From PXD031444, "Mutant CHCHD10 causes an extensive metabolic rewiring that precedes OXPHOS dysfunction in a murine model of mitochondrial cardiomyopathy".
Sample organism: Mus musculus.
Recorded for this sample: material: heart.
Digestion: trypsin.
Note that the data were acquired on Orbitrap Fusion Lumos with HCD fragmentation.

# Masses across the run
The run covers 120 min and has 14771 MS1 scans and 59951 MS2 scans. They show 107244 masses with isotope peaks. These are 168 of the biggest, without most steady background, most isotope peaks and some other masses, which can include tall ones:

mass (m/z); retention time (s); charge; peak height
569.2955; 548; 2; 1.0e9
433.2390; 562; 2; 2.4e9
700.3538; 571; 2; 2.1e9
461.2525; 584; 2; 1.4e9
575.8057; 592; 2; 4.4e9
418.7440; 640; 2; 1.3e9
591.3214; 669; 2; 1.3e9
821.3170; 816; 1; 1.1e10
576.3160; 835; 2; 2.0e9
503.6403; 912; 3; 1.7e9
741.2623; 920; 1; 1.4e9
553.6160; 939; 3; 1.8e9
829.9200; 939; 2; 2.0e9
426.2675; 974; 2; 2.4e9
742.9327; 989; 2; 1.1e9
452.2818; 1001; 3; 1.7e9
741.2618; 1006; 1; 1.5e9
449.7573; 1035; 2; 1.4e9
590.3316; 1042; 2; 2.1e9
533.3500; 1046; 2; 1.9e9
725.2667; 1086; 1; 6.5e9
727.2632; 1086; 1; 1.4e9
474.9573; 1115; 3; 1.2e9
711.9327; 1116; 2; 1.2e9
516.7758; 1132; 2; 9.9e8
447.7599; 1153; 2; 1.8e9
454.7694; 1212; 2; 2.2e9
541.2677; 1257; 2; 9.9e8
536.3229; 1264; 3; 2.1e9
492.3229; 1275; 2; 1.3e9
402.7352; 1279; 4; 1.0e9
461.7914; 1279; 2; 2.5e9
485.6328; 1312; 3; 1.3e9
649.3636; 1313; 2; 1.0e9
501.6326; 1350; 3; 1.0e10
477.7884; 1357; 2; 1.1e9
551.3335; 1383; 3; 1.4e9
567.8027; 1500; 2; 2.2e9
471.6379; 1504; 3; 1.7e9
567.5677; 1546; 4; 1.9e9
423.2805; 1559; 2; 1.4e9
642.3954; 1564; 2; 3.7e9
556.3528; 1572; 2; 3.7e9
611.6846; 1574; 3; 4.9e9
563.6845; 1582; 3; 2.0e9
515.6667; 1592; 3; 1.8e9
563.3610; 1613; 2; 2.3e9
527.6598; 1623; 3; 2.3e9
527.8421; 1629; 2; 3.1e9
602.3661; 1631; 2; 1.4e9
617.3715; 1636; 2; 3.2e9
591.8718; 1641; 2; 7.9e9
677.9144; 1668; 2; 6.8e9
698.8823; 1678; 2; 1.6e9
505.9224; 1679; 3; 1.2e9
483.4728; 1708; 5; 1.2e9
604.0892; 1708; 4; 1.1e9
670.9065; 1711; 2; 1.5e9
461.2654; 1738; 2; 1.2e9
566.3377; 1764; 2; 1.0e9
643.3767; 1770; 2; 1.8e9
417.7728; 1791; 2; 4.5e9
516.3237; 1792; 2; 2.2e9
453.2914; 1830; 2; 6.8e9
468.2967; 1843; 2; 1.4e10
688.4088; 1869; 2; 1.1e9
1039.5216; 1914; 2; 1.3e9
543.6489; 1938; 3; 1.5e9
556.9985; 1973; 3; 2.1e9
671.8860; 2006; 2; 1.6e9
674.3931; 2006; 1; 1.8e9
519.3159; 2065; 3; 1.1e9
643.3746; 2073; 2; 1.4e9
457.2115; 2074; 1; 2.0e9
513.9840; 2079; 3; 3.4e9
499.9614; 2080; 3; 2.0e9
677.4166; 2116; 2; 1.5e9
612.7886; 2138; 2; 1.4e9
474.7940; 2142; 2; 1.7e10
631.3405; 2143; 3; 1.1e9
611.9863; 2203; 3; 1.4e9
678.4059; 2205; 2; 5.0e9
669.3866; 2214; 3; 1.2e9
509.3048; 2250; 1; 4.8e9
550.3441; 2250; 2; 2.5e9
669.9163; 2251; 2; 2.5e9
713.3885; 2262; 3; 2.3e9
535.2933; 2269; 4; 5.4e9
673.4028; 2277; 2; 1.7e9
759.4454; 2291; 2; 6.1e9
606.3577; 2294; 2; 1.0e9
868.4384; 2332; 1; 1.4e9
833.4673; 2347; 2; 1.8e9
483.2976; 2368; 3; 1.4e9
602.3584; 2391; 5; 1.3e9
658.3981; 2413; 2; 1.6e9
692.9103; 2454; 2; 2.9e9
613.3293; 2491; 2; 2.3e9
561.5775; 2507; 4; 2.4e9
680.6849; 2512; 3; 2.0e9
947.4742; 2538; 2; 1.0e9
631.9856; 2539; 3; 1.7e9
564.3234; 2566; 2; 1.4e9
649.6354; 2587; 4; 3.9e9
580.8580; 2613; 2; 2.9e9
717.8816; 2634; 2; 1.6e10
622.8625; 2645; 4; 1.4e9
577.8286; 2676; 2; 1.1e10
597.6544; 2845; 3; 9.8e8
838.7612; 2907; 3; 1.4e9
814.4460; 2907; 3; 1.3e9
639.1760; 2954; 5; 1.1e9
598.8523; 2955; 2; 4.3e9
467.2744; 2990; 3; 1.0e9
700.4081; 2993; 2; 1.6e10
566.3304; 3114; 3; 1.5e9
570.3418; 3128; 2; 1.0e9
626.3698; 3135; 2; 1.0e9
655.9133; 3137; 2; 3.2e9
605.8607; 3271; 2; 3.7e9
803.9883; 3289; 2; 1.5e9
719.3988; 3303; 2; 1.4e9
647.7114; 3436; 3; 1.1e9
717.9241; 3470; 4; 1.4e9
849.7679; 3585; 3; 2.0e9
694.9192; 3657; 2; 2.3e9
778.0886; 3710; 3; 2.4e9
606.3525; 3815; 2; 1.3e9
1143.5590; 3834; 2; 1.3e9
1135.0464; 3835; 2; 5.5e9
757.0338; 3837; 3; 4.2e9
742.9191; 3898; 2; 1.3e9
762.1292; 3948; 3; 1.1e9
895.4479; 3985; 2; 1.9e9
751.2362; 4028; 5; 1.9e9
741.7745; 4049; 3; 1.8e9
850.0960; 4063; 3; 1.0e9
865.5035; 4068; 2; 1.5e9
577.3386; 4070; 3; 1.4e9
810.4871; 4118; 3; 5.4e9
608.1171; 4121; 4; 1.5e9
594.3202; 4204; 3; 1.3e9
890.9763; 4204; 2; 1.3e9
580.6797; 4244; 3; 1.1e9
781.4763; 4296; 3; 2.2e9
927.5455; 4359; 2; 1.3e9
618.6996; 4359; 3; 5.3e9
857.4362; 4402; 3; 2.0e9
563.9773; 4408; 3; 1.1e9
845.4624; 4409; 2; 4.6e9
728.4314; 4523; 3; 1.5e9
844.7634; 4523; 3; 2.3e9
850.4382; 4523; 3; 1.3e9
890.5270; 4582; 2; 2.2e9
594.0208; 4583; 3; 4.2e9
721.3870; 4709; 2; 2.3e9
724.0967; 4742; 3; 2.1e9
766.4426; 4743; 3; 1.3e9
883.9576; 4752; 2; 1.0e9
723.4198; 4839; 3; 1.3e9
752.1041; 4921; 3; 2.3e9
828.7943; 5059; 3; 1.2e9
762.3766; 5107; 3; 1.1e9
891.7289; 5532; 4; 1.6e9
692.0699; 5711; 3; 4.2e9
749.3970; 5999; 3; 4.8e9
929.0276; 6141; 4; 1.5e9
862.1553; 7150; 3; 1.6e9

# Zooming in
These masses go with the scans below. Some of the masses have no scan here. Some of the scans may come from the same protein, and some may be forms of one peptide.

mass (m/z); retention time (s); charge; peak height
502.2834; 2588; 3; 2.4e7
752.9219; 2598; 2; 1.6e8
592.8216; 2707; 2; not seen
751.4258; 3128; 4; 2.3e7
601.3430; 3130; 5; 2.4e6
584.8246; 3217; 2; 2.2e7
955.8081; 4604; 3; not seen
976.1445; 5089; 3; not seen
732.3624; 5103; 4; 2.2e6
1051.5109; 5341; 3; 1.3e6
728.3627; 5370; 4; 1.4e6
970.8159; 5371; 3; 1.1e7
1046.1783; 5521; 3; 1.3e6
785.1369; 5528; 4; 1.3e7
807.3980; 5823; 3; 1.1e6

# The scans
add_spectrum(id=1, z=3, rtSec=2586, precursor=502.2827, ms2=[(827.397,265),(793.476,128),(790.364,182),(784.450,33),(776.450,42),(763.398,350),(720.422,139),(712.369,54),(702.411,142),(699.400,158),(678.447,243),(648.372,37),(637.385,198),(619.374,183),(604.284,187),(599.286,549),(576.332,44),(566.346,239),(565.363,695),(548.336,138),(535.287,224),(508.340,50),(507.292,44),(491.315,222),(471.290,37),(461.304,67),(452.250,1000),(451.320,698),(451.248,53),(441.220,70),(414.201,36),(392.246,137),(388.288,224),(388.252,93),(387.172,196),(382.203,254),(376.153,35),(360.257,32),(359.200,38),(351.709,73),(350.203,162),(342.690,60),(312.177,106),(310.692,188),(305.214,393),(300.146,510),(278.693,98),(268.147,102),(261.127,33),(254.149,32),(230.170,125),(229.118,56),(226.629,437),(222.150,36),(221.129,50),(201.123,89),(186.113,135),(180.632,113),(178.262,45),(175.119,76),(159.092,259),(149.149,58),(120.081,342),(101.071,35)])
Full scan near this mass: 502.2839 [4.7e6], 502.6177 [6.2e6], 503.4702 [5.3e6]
Interpretation: (tmtpro)-M(ox)M(ox)LDLNK(tmtpro) (very strong)
Fragment ions:
cleaved tag	305.214
int(M(ox)LD)	376.153
y1	451.320
b1	452.250
b2-64	535.287
y2-17	548.336
y2	565.363
b2	599.286
b3-64	648.372
y3	678.447
b3	712.369
b4-64	763.398
y4-17	776.450
y4	793.476
b4	827.397

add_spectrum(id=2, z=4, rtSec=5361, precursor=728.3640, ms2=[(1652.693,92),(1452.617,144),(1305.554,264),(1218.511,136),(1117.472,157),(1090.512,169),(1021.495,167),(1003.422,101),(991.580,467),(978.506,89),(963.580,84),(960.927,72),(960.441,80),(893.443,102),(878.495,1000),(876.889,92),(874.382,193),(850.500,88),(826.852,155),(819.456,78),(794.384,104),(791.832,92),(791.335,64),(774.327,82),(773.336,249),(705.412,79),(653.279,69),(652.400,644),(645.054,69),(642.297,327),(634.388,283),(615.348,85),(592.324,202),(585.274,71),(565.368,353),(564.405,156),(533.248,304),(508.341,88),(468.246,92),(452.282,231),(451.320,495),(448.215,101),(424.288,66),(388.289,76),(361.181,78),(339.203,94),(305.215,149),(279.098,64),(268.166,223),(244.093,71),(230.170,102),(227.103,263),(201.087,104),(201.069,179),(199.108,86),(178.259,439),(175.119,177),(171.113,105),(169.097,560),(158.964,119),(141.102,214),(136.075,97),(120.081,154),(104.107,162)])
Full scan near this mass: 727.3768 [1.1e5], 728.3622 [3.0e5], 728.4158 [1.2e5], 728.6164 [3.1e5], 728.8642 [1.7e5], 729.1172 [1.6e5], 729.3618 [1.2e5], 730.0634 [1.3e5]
Interpretation: (tmtpro)-FLSPELPAVAEFSTNETMGHSADR (very strong)
Fragment ions:
F immonium	120.081
int(PA-28)	141.102
int(PA)	169.097
int(AV)	171.113
y1	175.119
int(PE-28)	199.108
int(AE)	201.087
int(PE)	227.103
int(NE)	244.093
int(PAV)	268.166
cleaved tag	305.215
int(PAVA)	339.203
y3	361.181
a1	424.288
y4	448.215
b1	452.282
int(PAVAE)	468.246
b2	565.368
y5	585.274
b3-18	634.388
y6	642.297
b3	652.400
y12(2+)	653.279
y7	773.336
y14(2+)	791.335
y14(2+) M+1	791.832
y15(2+)	826.852
a5	850.500
y8	874.382
b5	878.495
y18(2+)	960.441
a6	963.580
b6	991.580
y9	1003.422
y10	1117.472
y11	1218.511
y12	1305.554
y13	1452.617
y15	1652.693

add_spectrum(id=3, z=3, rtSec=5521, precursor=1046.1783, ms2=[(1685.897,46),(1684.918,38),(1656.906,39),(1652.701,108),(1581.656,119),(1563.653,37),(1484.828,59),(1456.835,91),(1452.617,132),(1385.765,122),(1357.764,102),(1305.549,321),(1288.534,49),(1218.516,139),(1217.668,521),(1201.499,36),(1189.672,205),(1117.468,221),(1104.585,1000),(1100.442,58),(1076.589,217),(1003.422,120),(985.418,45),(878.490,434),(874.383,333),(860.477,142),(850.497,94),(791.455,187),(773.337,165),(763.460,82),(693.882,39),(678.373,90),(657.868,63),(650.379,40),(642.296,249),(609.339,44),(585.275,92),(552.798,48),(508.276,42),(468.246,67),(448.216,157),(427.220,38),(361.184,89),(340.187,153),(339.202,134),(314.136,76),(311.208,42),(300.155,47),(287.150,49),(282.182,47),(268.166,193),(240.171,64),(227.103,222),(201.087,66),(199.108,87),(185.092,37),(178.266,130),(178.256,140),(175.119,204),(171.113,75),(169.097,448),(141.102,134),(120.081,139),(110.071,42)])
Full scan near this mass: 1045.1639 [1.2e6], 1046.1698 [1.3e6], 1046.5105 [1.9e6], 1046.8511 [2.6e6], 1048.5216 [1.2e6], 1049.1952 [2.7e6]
Compared with scan 2, the neutral mass is about 226.09 Da heavier. The peaks in common include scan 2's y7, y8, y9, y10, y11, y12, y13 and y15. Moved by the same mass: scan 2's b1 to 678.373 (b5 here), b2 to 791.455 (b6 here), b3 to 878.490 (b7 here), b5 to 1104.585 (b9 here), b6 to 1217.668 (b10 here).
Interpretation: FRLNFLSPELPAVAEFSTNETMGHSADR (very strong)
Fragment ions:
H immonium	110.071
F immonium	120.081
int(PA-28)	141.102
int(PA)	169.097
int(AV)	171.113
y1	175.119
int(SP)	185.092
int(PE-28)	199.108
int(AE)	201.087
int(PE)	227.103
int(PAV)	268.166
int(LPA)	282.182
b2-17	287.150
int(VAE)	300.155
int(SPE)	314.136
int(PAVA)	339.202
int(PEL)	340.187
y3	361.184
int(LSPE)	427.220
y4	448.216
int(PAVAE)	468.246
int(PELPA)	508.276
b9(2+)	552.798
y5	585.275
b10(2+)	609.339
y6	642.296
a5	650.379
b11(2+)	657.868
b5	678.373
a6	763.460
y7	773.337
b6	791.455
a7	850.497
b7-18	860.477
y8	874.383
b7	878.490
y9-18	985.418
y9	1003.422
a9	1076.589
y10-17	1100.442
b9	1104.585
y10	1117.468
a10	1189.672
y11-17	1201.499
b10	1217.668
y11	1218.516
y12-17	1288.534
y12	1305.549
a12	1357.764
b12	1385.765
y13	1452.617
a13	1456.835
b13	1484.828
y14-18	1563.653
y14	1581.656
y15	1652.701
a15	1656.906
b15	1684.918

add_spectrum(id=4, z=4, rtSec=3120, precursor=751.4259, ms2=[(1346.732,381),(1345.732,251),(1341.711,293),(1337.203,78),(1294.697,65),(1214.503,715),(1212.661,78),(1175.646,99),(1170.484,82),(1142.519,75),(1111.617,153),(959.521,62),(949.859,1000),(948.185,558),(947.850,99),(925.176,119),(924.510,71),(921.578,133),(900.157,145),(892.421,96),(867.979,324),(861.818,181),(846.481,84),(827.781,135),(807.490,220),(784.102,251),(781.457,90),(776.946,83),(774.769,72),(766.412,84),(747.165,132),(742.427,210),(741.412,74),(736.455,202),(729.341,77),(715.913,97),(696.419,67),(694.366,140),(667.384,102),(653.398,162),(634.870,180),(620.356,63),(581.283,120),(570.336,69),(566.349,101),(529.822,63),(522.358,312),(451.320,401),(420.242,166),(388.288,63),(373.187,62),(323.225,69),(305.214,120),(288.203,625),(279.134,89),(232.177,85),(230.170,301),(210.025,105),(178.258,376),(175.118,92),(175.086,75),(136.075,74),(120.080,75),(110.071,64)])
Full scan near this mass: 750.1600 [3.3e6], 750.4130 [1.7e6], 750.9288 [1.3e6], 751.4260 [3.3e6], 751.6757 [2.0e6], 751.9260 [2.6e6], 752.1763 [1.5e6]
Interpretation: (tmtpro)-DTVTK(tmtpro)DNGIRPSSLEQMAK(tmtpro) (very strong)
Fragment ions:
cleaved tag	305.214
b1	420.242
y1	451.320
y2	522.358
b10(3+)	570.336
b3	620.356
b6(2+)	634.870
y3	653.398
b15(3+)	741.412
precursor-17(4+)	747.165
b9(2+)	776.946
y4	781.457
b16(3+)	784.102
b17(3+)	827.781
b10-17(2+)	846.481
y18(3+)	861.818
y13(2+)	867.979
b15(2+)	1111.617
b16(2+)	1175.646
y9	1294.697

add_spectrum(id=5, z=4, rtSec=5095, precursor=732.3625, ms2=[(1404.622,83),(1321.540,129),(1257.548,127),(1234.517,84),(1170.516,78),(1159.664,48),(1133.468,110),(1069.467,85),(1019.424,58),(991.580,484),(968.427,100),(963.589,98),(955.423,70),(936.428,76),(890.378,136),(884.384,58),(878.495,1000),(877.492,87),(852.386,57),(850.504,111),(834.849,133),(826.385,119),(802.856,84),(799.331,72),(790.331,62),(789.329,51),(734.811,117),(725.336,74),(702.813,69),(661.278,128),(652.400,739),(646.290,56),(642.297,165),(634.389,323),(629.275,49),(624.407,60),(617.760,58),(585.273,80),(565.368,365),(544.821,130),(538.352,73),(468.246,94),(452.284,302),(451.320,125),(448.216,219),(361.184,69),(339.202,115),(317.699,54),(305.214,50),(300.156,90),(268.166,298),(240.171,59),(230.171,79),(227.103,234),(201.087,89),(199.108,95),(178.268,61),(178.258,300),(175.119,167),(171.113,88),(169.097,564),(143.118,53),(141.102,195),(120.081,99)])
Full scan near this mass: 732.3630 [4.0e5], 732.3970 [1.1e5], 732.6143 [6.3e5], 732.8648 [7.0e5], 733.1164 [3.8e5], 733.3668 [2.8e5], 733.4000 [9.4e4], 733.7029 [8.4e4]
Against scan 2, the neutral mass is about 15.99 Da heavier. Shared peaks include that scan's b3, b5, b6, y1, y3, y4, y5 and y6. Moved by the same mass: scan 2's y7 to 789.329, y8 to 890.378, y9 to 1019.424, y10 to 1133.468, y11 to 1234.517.
Interpretation: (tmtpro)-FLSPELPAVAEFSTNETM(ox)GHSADR (very strong)
Fragment ions:
F immonium	120.081
int(PA-28)	141.102
int(AV-28)	143.118
int(PA)	169.097
int(AV)	171.113
y1	175.119
int(PE-28)	199.108
int(AE)	201.087
int(PE)	227.103
int(PAV)	268.166
int(VAE)	300.156
cleaved tag	305.214
int(PAVA)	339.202
y3	361.184
y4	448.216
b1	452.284
int(PAVAE)	468.246
b2	565.368
y5	585.273
y11(2+)	617.760
a3	624.407
y12-64(2+)	629.275
b3-18	634.389
y6	642.297
b3	652.400
y12(2+)	661.278
y13-64(2+)	702.813
y7-64	725.336
y13(2+)	734.811
y7	789.329
y14-18(2+)	790.331
y14(2+)	799.331
y15-64(2+)	802.856
y8-64	826.385
y15(2+)	834.849
a5	850.504
y16-64(2+)	852.386
b5	878.495
y16(2+)	884.384
y8	890.378
y18-64(2+)	936.428
y9-64	955.423
a6	963.589
y18(2+)	968.427
b6	991.580
y9	1019.424
y10-64	1069.467
y10	1133.468
b8	1159.664
y11-64	1170.516
y11	1234.517
y12-64	1257.548
y12	1321.540
y13-64	1404.622

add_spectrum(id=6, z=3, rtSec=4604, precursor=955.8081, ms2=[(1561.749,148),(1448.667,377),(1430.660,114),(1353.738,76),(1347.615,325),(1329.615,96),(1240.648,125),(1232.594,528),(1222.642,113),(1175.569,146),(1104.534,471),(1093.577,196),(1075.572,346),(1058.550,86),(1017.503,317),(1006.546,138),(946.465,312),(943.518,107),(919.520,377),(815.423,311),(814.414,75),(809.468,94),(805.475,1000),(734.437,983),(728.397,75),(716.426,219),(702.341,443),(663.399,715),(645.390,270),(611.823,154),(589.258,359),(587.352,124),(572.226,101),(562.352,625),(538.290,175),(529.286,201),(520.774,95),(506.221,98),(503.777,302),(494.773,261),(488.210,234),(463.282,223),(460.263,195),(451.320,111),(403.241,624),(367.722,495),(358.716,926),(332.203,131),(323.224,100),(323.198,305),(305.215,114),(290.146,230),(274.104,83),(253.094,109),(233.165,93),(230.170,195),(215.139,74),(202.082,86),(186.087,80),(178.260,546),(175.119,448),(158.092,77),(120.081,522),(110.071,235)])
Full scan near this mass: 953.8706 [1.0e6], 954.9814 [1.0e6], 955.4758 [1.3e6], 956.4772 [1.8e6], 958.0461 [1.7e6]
Interpretation: (tmtpro)-GTVTAANSSFLTDGASAMLIM(ox)SEDR (weak); or (tmtpro)-GTVTAANSSFLTDGASAM(ox)LIMSEDR (weak)
These differ only in where the modification sits.
Fragment ions (top candidate):
F immonium	120.081
y1-17	158.092
y1	175.119
int(AN)	186.087
int(NS)	202.082
int(LT)	215.139
int(TDG)	274.104
y2	290.146
cleaved tag	305.215
b2	463.282
y4-18	488.210
y4	506.221
b3	562.352
y5-64	589.258
b4-18	645.390
b4	663.399
y6-64	702.341
b5-18	716.426
b5	734.437
b6	805.475
y7-64	815.423
b7	919.520
y8-64	946.465
b8	1006.546
y9-64	1017.503
b9-18	1075.572
b9	1093.577
y10-64	1104.534
y11-64	1175.569
b10-18	1222.642
y12-64	1232.594
b10	1240.648
y13-64	1347.615
b11	1353.738
y14-64	1448.667
y15-64	1561.749

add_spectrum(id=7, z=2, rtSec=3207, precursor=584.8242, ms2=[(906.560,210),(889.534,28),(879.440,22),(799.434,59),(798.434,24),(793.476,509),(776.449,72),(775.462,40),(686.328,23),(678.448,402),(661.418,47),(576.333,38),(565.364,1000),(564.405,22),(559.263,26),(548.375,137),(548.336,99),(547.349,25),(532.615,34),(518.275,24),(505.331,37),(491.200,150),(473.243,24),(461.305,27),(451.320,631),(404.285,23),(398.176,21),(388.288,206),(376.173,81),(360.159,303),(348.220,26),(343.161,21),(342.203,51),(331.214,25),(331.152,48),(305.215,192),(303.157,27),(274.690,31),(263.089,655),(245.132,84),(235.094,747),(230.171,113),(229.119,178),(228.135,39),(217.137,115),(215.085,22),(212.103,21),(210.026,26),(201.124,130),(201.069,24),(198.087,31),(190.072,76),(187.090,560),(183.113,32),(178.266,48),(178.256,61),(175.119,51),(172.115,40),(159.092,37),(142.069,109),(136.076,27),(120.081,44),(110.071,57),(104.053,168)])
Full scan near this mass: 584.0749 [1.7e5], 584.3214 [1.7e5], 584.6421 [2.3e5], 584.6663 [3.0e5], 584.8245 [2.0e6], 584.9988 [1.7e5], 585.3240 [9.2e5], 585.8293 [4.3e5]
Against scan 1, the neutral mass is about 336.19 Da lighter. Recurring here: scan 1's y1, y2, y3 and y4. Shifted by that mass: that scan's b2 to 263.089, b3 to 376.173, b4 to 491.200.
Interpretation: MMLDLNK(tmtpro) (very strong)
Fragment ions:
M immonium	104.053
int(LD-28)	201.124
int(ML-28)	217.137
int(LN)	228.135
int(LD)	229.119
a2	235.094
int(ML)	245.132
b2	263.089
cleaved tag	305.215
int(LDL)	342.203
int(DLN)	343.161
int(MLD)	360.159
b3	376.173
y1	451.320
int(MLDL)	473.243
b4	491.200
y2-18	547.349
y2-17	548.336
y2	565.364
y3-17	661.418
y3	678.448
y4-18	775.462
y4-17	776.449
y4	793.476
y5-17	889.534
y5	906.560

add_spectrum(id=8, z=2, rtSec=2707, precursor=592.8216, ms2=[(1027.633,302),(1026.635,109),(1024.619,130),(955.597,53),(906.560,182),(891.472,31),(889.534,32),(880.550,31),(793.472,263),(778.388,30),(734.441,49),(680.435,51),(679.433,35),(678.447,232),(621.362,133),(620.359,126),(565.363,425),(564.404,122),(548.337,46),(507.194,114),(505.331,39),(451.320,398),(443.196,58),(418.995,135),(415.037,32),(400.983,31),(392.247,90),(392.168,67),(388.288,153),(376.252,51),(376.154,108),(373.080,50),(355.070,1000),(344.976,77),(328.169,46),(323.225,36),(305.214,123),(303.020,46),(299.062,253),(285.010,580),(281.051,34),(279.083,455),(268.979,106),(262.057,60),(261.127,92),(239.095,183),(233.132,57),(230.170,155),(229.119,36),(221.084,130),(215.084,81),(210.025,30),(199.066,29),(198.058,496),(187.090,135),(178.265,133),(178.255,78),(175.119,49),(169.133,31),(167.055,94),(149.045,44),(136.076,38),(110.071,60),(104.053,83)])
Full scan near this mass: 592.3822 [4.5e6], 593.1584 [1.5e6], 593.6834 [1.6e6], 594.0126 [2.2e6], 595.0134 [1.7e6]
Against scan 1, this peptide measures about 320.20 Da lighter. Shared peaks include that scan's y1, y2, y3 and y4. Shifted by that mass: scan 1's b2 to 279.083, b3 to 392.168, b4 to 507.194.
Interpretation: MM(ox)LDLNK(tmtpro) (moderate); or M(ox)MLDLNK(tmtpro) (very weak)
These differ only in where the modification sits.
Fragment ions (top candidate):
M immonium	104.053
b2-64	215.084
b2	279.083
cleaved tag	305.214
b3-64	328.169
int(M(ox)LD)	376.154
b3	392.168
b4-64	443.196
y1	451.320
b4	507.194
y2-17	548.337
y2	565.363
y3	678.447
y4	793.472
y5-17	889.534
y5	906.560

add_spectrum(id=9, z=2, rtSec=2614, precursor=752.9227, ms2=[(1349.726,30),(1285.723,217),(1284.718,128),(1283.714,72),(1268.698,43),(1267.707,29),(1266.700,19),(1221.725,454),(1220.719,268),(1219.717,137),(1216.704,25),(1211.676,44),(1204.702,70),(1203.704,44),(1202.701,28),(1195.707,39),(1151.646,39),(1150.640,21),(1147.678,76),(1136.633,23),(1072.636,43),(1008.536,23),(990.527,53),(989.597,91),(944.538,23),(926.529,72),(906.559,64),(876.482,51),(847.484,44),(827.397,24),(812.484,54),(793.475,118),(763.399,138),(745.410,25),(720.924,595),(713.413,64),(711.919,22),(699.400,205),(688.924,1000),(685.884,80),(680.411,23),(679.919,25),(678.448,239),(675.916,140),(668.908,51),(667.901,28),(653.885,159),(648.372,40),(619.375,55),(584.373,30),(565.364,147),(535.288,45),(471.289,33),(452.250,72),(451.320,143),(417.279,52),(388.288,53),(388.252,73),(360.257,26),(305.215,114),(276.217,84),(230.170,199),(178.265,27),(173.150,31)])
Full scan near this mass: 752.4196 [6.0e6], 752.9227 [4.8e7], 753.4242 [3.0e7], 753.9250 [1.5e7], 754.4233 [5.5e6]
The same neutral mass as scan 1, at another charge and at about the same time. Recurring here: that scan's b1, b4, y1, y2, y3 and y4.
Interpretation: (tmtpro)-M(ox)M(ox)LDLNK(tmtpro) (strong)
Fragment ions:
cleaved tag	305.215
y1	451.320
b1	452.250
b2-64	535.288
y2	565.364
b3-64	648.372
y3	678.448
precursor-64(2+)	720.924
b4-64	763.399
y4	793.475
b4	827.397
b5-64	876.482
y5	906.559
y6-64	989.597
b6-64	990.527

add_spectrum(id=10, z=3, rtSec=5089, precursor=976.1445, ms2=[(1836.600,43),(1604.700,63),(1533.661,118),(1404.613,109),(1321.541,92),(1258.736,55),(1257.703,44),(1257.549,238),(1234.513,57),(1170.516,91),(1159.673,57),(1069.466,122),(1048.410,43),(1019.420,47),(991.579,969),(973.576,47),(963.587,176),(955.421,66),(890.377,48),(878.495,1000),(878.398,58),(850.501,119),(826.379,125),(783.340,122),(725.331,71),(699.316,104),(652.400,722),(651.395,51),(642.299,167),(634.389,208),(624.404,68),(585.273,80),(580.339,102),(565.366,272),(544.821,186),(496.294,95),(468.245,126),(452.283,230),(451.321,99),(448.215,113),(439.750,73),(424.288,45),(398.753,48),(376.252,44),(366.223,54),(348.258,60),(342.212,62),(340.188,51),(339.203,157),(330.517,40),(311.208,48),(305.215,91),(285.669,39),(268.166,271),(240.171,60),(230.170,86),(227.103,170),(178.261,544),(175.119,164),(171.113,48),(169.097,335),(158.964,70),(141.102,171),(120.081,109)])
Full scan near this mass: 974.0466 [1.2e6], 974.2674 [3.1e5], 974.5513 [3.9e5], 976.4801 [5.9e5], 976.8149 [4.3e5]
Same neutral mass as scan 5, at another charge and at about the same time. Shared peaks include that scan's y1, y4, y5, y6, y8, y9, y11 and y12.
Interpretation: (tmtpro)-FLSPELPAVAEFSTNETM(ox)GHSADR (very strong)
Fragment ions:
F immonium	120.081
int(PA-28)	141.102
int(PA)	169.097
int(AV)	171.113
y1	175.119
int(PE)	227.103
int(PAV)	268.166
cleaved tag	305.215
int(PAVA)	339.203
int(PEL)	340.188
a1	424.288
y4	448.215
b1	452.283
int(PAVAE)	468.245
b2	565.366
y5	585.273
a3	624.404
b3-18	634.389
y6	642.299
b3	652.400
y7-64	725.331
y8-64	826.379
a5	850.501
b5	878.495
y8	890.377
y9-64	955.421
a6	963.587
b6-18	973.576
b6	991.579
y9	1019.420
y10-64	1069.466
b8	1159.673
y11-64	1170.516
y11	1234.513
y12-64	1257.549
b9	1258.736
y12	1321.541
y13-64	1404.613
y14-64	1533.661
y15-64	1604.700

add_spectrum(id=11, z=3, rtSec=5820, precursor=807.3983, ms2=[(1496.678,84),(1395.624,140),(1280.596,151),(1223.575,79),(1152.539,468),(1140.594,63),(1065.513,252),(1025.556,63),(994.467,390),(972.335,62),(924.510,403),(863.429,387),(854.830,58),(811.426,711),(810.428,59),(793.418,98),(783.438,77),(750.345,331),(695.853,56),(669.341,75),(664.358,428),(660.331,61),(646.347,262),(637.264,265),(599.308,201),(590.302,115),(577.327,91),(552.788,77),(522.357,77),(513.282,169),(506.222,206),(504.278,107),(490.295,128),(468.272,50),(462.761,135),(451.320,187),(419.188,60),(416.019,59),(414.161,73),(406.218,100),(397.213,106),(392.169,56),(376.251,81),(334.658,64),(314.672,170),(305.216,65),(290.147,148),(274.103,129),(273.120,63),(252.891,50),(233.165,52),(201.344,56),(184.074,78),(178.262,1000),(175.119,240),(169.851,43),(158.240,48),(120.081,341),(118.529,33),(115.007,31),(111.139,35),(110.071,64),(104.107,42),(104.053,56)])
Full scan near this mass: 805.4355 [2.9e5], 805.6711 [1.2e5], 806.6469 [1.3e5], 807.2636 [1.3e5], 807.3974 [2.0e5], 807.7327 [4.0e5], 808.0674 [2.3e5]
Interpretation: (tmtpro)-ANSSFLTDGASAMLIMSEDR (very strong)
Fragment ions:
M immonium	104.053
F immonium	120.081
y1	175.119
y2-17	273.120
int(TDG)	274.103
y2	290.147
cleaved tag	305.216
b1	376.251
y3	419.188
b2	490.295
y4	506.222
b3	577.327
y5	637.264
b4-18	646.347
b4	664.358
y6	750.345
b5-18	793.418
b5	811.426
y7	863.429
b6	924.510
y8	994.467
b7	1025.556
y9	1065.513
b8	1140.594
y10	1152.539
y11	1223.575
y12	1280.596
y13	1395.624
y14	1496.678

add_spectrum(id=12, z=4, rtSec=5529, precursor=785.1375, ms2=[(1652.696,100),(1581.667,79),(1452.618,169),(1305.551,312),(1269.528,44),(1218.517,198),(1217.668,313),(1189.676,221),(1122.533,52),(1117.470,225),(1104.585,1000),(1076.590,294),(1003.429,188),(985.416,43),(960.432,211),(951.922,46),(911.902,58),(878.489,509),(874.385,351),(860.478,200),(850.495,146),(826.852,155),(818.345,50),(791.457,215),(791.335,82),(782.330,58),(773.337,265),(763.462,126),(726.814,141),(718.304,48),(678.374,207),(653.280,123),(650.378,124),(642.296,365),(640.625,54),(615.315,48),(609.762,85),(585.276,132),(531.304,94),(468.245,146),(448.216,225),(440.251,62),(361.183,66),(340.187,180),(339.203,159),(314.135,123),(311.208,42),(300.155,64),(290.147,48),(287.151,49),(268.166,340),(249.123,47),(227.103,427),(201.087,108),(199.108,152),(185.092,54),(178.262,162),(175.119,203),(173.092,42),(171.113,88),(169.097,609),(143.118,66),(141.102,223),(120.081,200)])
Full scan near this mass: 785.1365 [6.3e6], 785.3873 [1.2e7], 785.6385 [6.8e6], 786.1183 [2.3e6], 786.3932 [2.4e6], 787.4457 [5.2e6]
Compared with scan 3, this peptide measures about 1.01 Da heavier. The peaks in common include that scan's y8, y9, y10, y11, y12, y13, y14 and y15.
Interpretation: (tmtpro)-LNFLSPELPAVAEFSTNETMGHSADR (strong)
Fragment ions:
F immonium	120.081
y1	175.119
int(PAV)	268.166
y2	290.147
int(VAE)	300.155
int(SPE)	314.135
int(PAVA)	339.203
int(PEL)	340.187
y3	361.183
y4	448.216
int(PAVAE)	468.245
y5	585.276
y11(2+)	609.762
int(PAVAEF)	615.315
y18(3+)	640.625
y6	642.296
y12(2+)	653.280
y13-17(2+)	718.304
y13(2+)	726.814
y7	773.337
y14-18(2+)	782.330
y14(2+)	791.335
y15-17(2+)	818.345
y15(2+)	826.852
y8	874.385
y17(2+)	911.902
y18-17(2+)	951.922
y18(2+)	960.432
y9-18	985.416
y9	1003.429
y10	1117.470
y11	1218.517
y12	1305.551
y13	1452.618
y14	1581.667
y15	1652.696

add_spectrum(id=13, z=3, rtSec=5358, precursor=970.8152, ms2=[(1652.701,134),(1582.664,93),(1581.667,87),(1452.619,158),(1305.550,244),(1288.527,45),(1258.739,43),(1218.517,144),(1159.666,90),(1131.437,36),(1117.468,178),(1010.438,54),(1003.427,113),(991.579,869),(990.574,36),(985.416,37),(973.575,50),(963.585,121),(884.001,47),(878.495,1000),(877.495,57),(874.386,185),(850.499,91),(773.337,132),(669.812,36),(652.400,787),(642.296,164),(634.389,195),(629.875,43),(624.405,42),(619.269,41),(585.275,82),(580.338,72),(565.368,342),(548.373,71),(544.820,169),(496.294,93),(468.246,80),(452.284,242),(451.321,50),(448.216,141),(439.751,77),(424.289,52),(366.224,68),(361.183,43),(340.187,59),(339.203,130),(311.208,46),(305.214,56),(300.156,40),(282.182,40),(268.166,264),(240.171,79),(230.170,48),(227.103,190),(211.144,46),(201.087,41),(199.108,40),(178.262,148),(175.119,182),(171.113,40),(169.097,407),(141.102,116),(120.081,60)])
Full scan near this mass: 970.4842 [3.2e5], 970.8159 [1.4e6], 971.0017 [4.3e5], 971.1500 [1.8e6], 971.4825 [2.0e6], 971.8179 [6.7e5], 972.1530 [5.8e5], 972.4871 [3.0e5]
The same neutral mass as scan 2, at another charge and at about the same time. Shared peaks include that scan's y7, y8, y9, y10, y11, y12, y13 and y15.
Interpretation: (tmtpro)-FLSPELPAVAEFSTNETMGHSADR (very strong)
Fragment ions:
F immonium	120.081
int(PA-28)	141.102
int(PA)	169.097
int(AV)	171.113
y1	175.119
int(PE-28)	199.108
int(AE)	201.087
int(LP)	211.144
int(PE)	227.103
int(PAV)	268.166
int(LPA)	282.182
int(VAE)	300.156
cleaved tag	305.214
int(PAVA)	339.203
int(PEL)	340.187
y3	361.183
a1	424.289
y4	448.216
b1	452.284
int(PAVAE)	468.246
b2	565.368
y5	585.275
a3	624.405
b3-18	634.389
y6	642.296
b3	652.400
y7	773.337
a5	850.499
y8	874.386
b5	878.495
a6	963.585
b6-18	973.575
y9-18	985.416
b6	991.579
y9	1003.427
y10	1117.468
b8	1159.666
y11	1218.517
b9	1258.739
y12-17	1288.527
y12	1305.550
y13	1452.619
y14	1581.667
y14 M+1	1582.664
y15	1652.701

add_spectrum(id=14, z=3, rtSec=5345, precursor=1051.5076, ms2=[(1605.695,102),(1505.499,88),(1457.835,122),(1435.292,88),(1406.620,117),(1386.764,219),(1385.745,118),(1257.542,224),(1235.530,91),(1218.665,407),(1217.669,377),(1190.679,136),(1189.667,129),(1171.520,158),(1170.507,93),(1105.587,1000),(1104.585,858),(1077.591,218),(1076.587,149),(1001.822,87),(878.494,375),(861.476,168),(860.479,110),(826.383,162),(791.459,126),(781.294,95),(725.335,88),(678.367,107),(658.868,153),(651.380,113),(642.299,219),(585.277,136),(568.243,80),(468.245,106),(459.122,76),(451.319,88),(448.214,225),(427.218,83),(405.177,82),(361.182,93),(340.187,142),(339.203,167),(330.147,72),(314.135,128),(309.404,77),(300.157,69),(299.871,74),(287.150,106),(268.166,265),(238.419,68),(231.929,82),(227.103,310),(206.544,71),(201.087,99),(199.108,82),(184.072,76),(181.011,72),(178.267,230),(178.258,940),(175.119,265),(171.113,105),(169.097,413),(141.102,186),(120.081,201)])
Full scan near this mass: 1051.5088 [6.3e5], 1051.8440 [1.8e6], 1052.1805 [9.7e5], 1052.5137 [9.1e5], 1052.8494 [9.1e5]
Relative to scan 3, this peptide measures about 15.99 Da heavier. Shared peaks include scan 3's b9, b10, b12, y1, y3, y4, y5 and y6.
Interpretation: FRLNFLSPELPAVAEFSTNETM(ox)GHSADR (strong)
Fragment ions:
F immonium	120.081
y1	175.119
int(PAV)	268.166
b2-17	287.150
int(VAE)	300.157
int(SPE)	314.135
int(PAVA)	339.203
int(PEL)	340.187
y3	361.182
int(LSPE)	427.218
y4	448.214
int(PAVAE)	468.245
y5-17	568.243
y5	585.277
y6	642.299
b5	678.367
y7-64	725.335
b6	791.459
y8-64	826.383
b7-18	860.479
b7-17	861.476
b7	878.494
a9	1076.587
b9	1104.585
b9 M+1	1105.587
y11-64	1170.507
a10	1189.667
a10 M+1	1190.679
b10	1217.669
b10 M+1	1218.665
y12-64	1257.542
b12	1385.745

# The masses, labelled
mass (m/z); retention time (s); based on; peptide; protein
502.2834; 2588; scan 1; (tmtpro)-M(ox)M(ox)LDLNK(tmtpro); Hadhb
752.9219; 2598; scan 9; (tmtpro)-M(ox)M(ox)LDLNK(tmtpro); Hadhb
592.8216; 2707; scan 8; MM(ox)LDLNK(tmtpro) (site uncertain); Hadhb
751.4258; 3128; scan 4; (tmtpro)-DTVTK(tmtpro)DNGIRPSSLEQMAK(tmtpro); Hadhb
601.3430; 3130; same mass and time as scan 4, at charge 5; (tmtpro)-DTVTK(tmtpro)DNGIRPSSLEQMAK(tmtpro); Hadhb
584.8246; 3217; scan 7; MMLDLNK(tmtpro); Hadhb
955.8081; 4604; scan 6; (tmtpro)-GTVTAANSSFLTDGASAMLIM(ox)SEDR (site uncertain); Hadhb
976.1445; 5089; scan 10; (tmtpro)-FLSPELPAVAEFSTNETM(ox)GHSADR; Hadhb
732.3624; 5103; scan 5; (tmtpro)-FLSPELPAVAEFSTNETM(ox)GHSADR; Hadhb
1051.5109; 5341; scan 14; FRLNFLSPELPAVAEFSTNETM(ox)GHSADR; Hadhb
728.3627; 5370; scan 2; (tmtpro)-FLSPELPAVAEFSTNETMGHSADR; Hadhb
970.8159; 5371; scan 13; (tmtpro)-FLSPELPAVAEFSTNETMGHSADR; Hadhb
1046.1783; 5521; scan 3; FRLNFLSPELPAVAEFSTNETMGHSADR; Hadhb
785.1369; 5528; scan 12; (tmtpro)-LNFLSPELPAVAEFSTNETMGHSADR; Hadhb
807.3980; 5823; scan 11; (tmtpro)-ANSSFLTDGASAMLIMSEDR; Hadhb

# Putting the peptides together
- Scans 1, 2, 3, 4, 5, 6, 7, 8, 9, 10, 11, 12, 13 and 14: 7 peptides of Trifunctional enzyme subunit beta, mitochondrial (Hadhb, Q99JY0). These scans cover residues 183-189, 203-230, 274-292 and 302-326 of its 475 residues.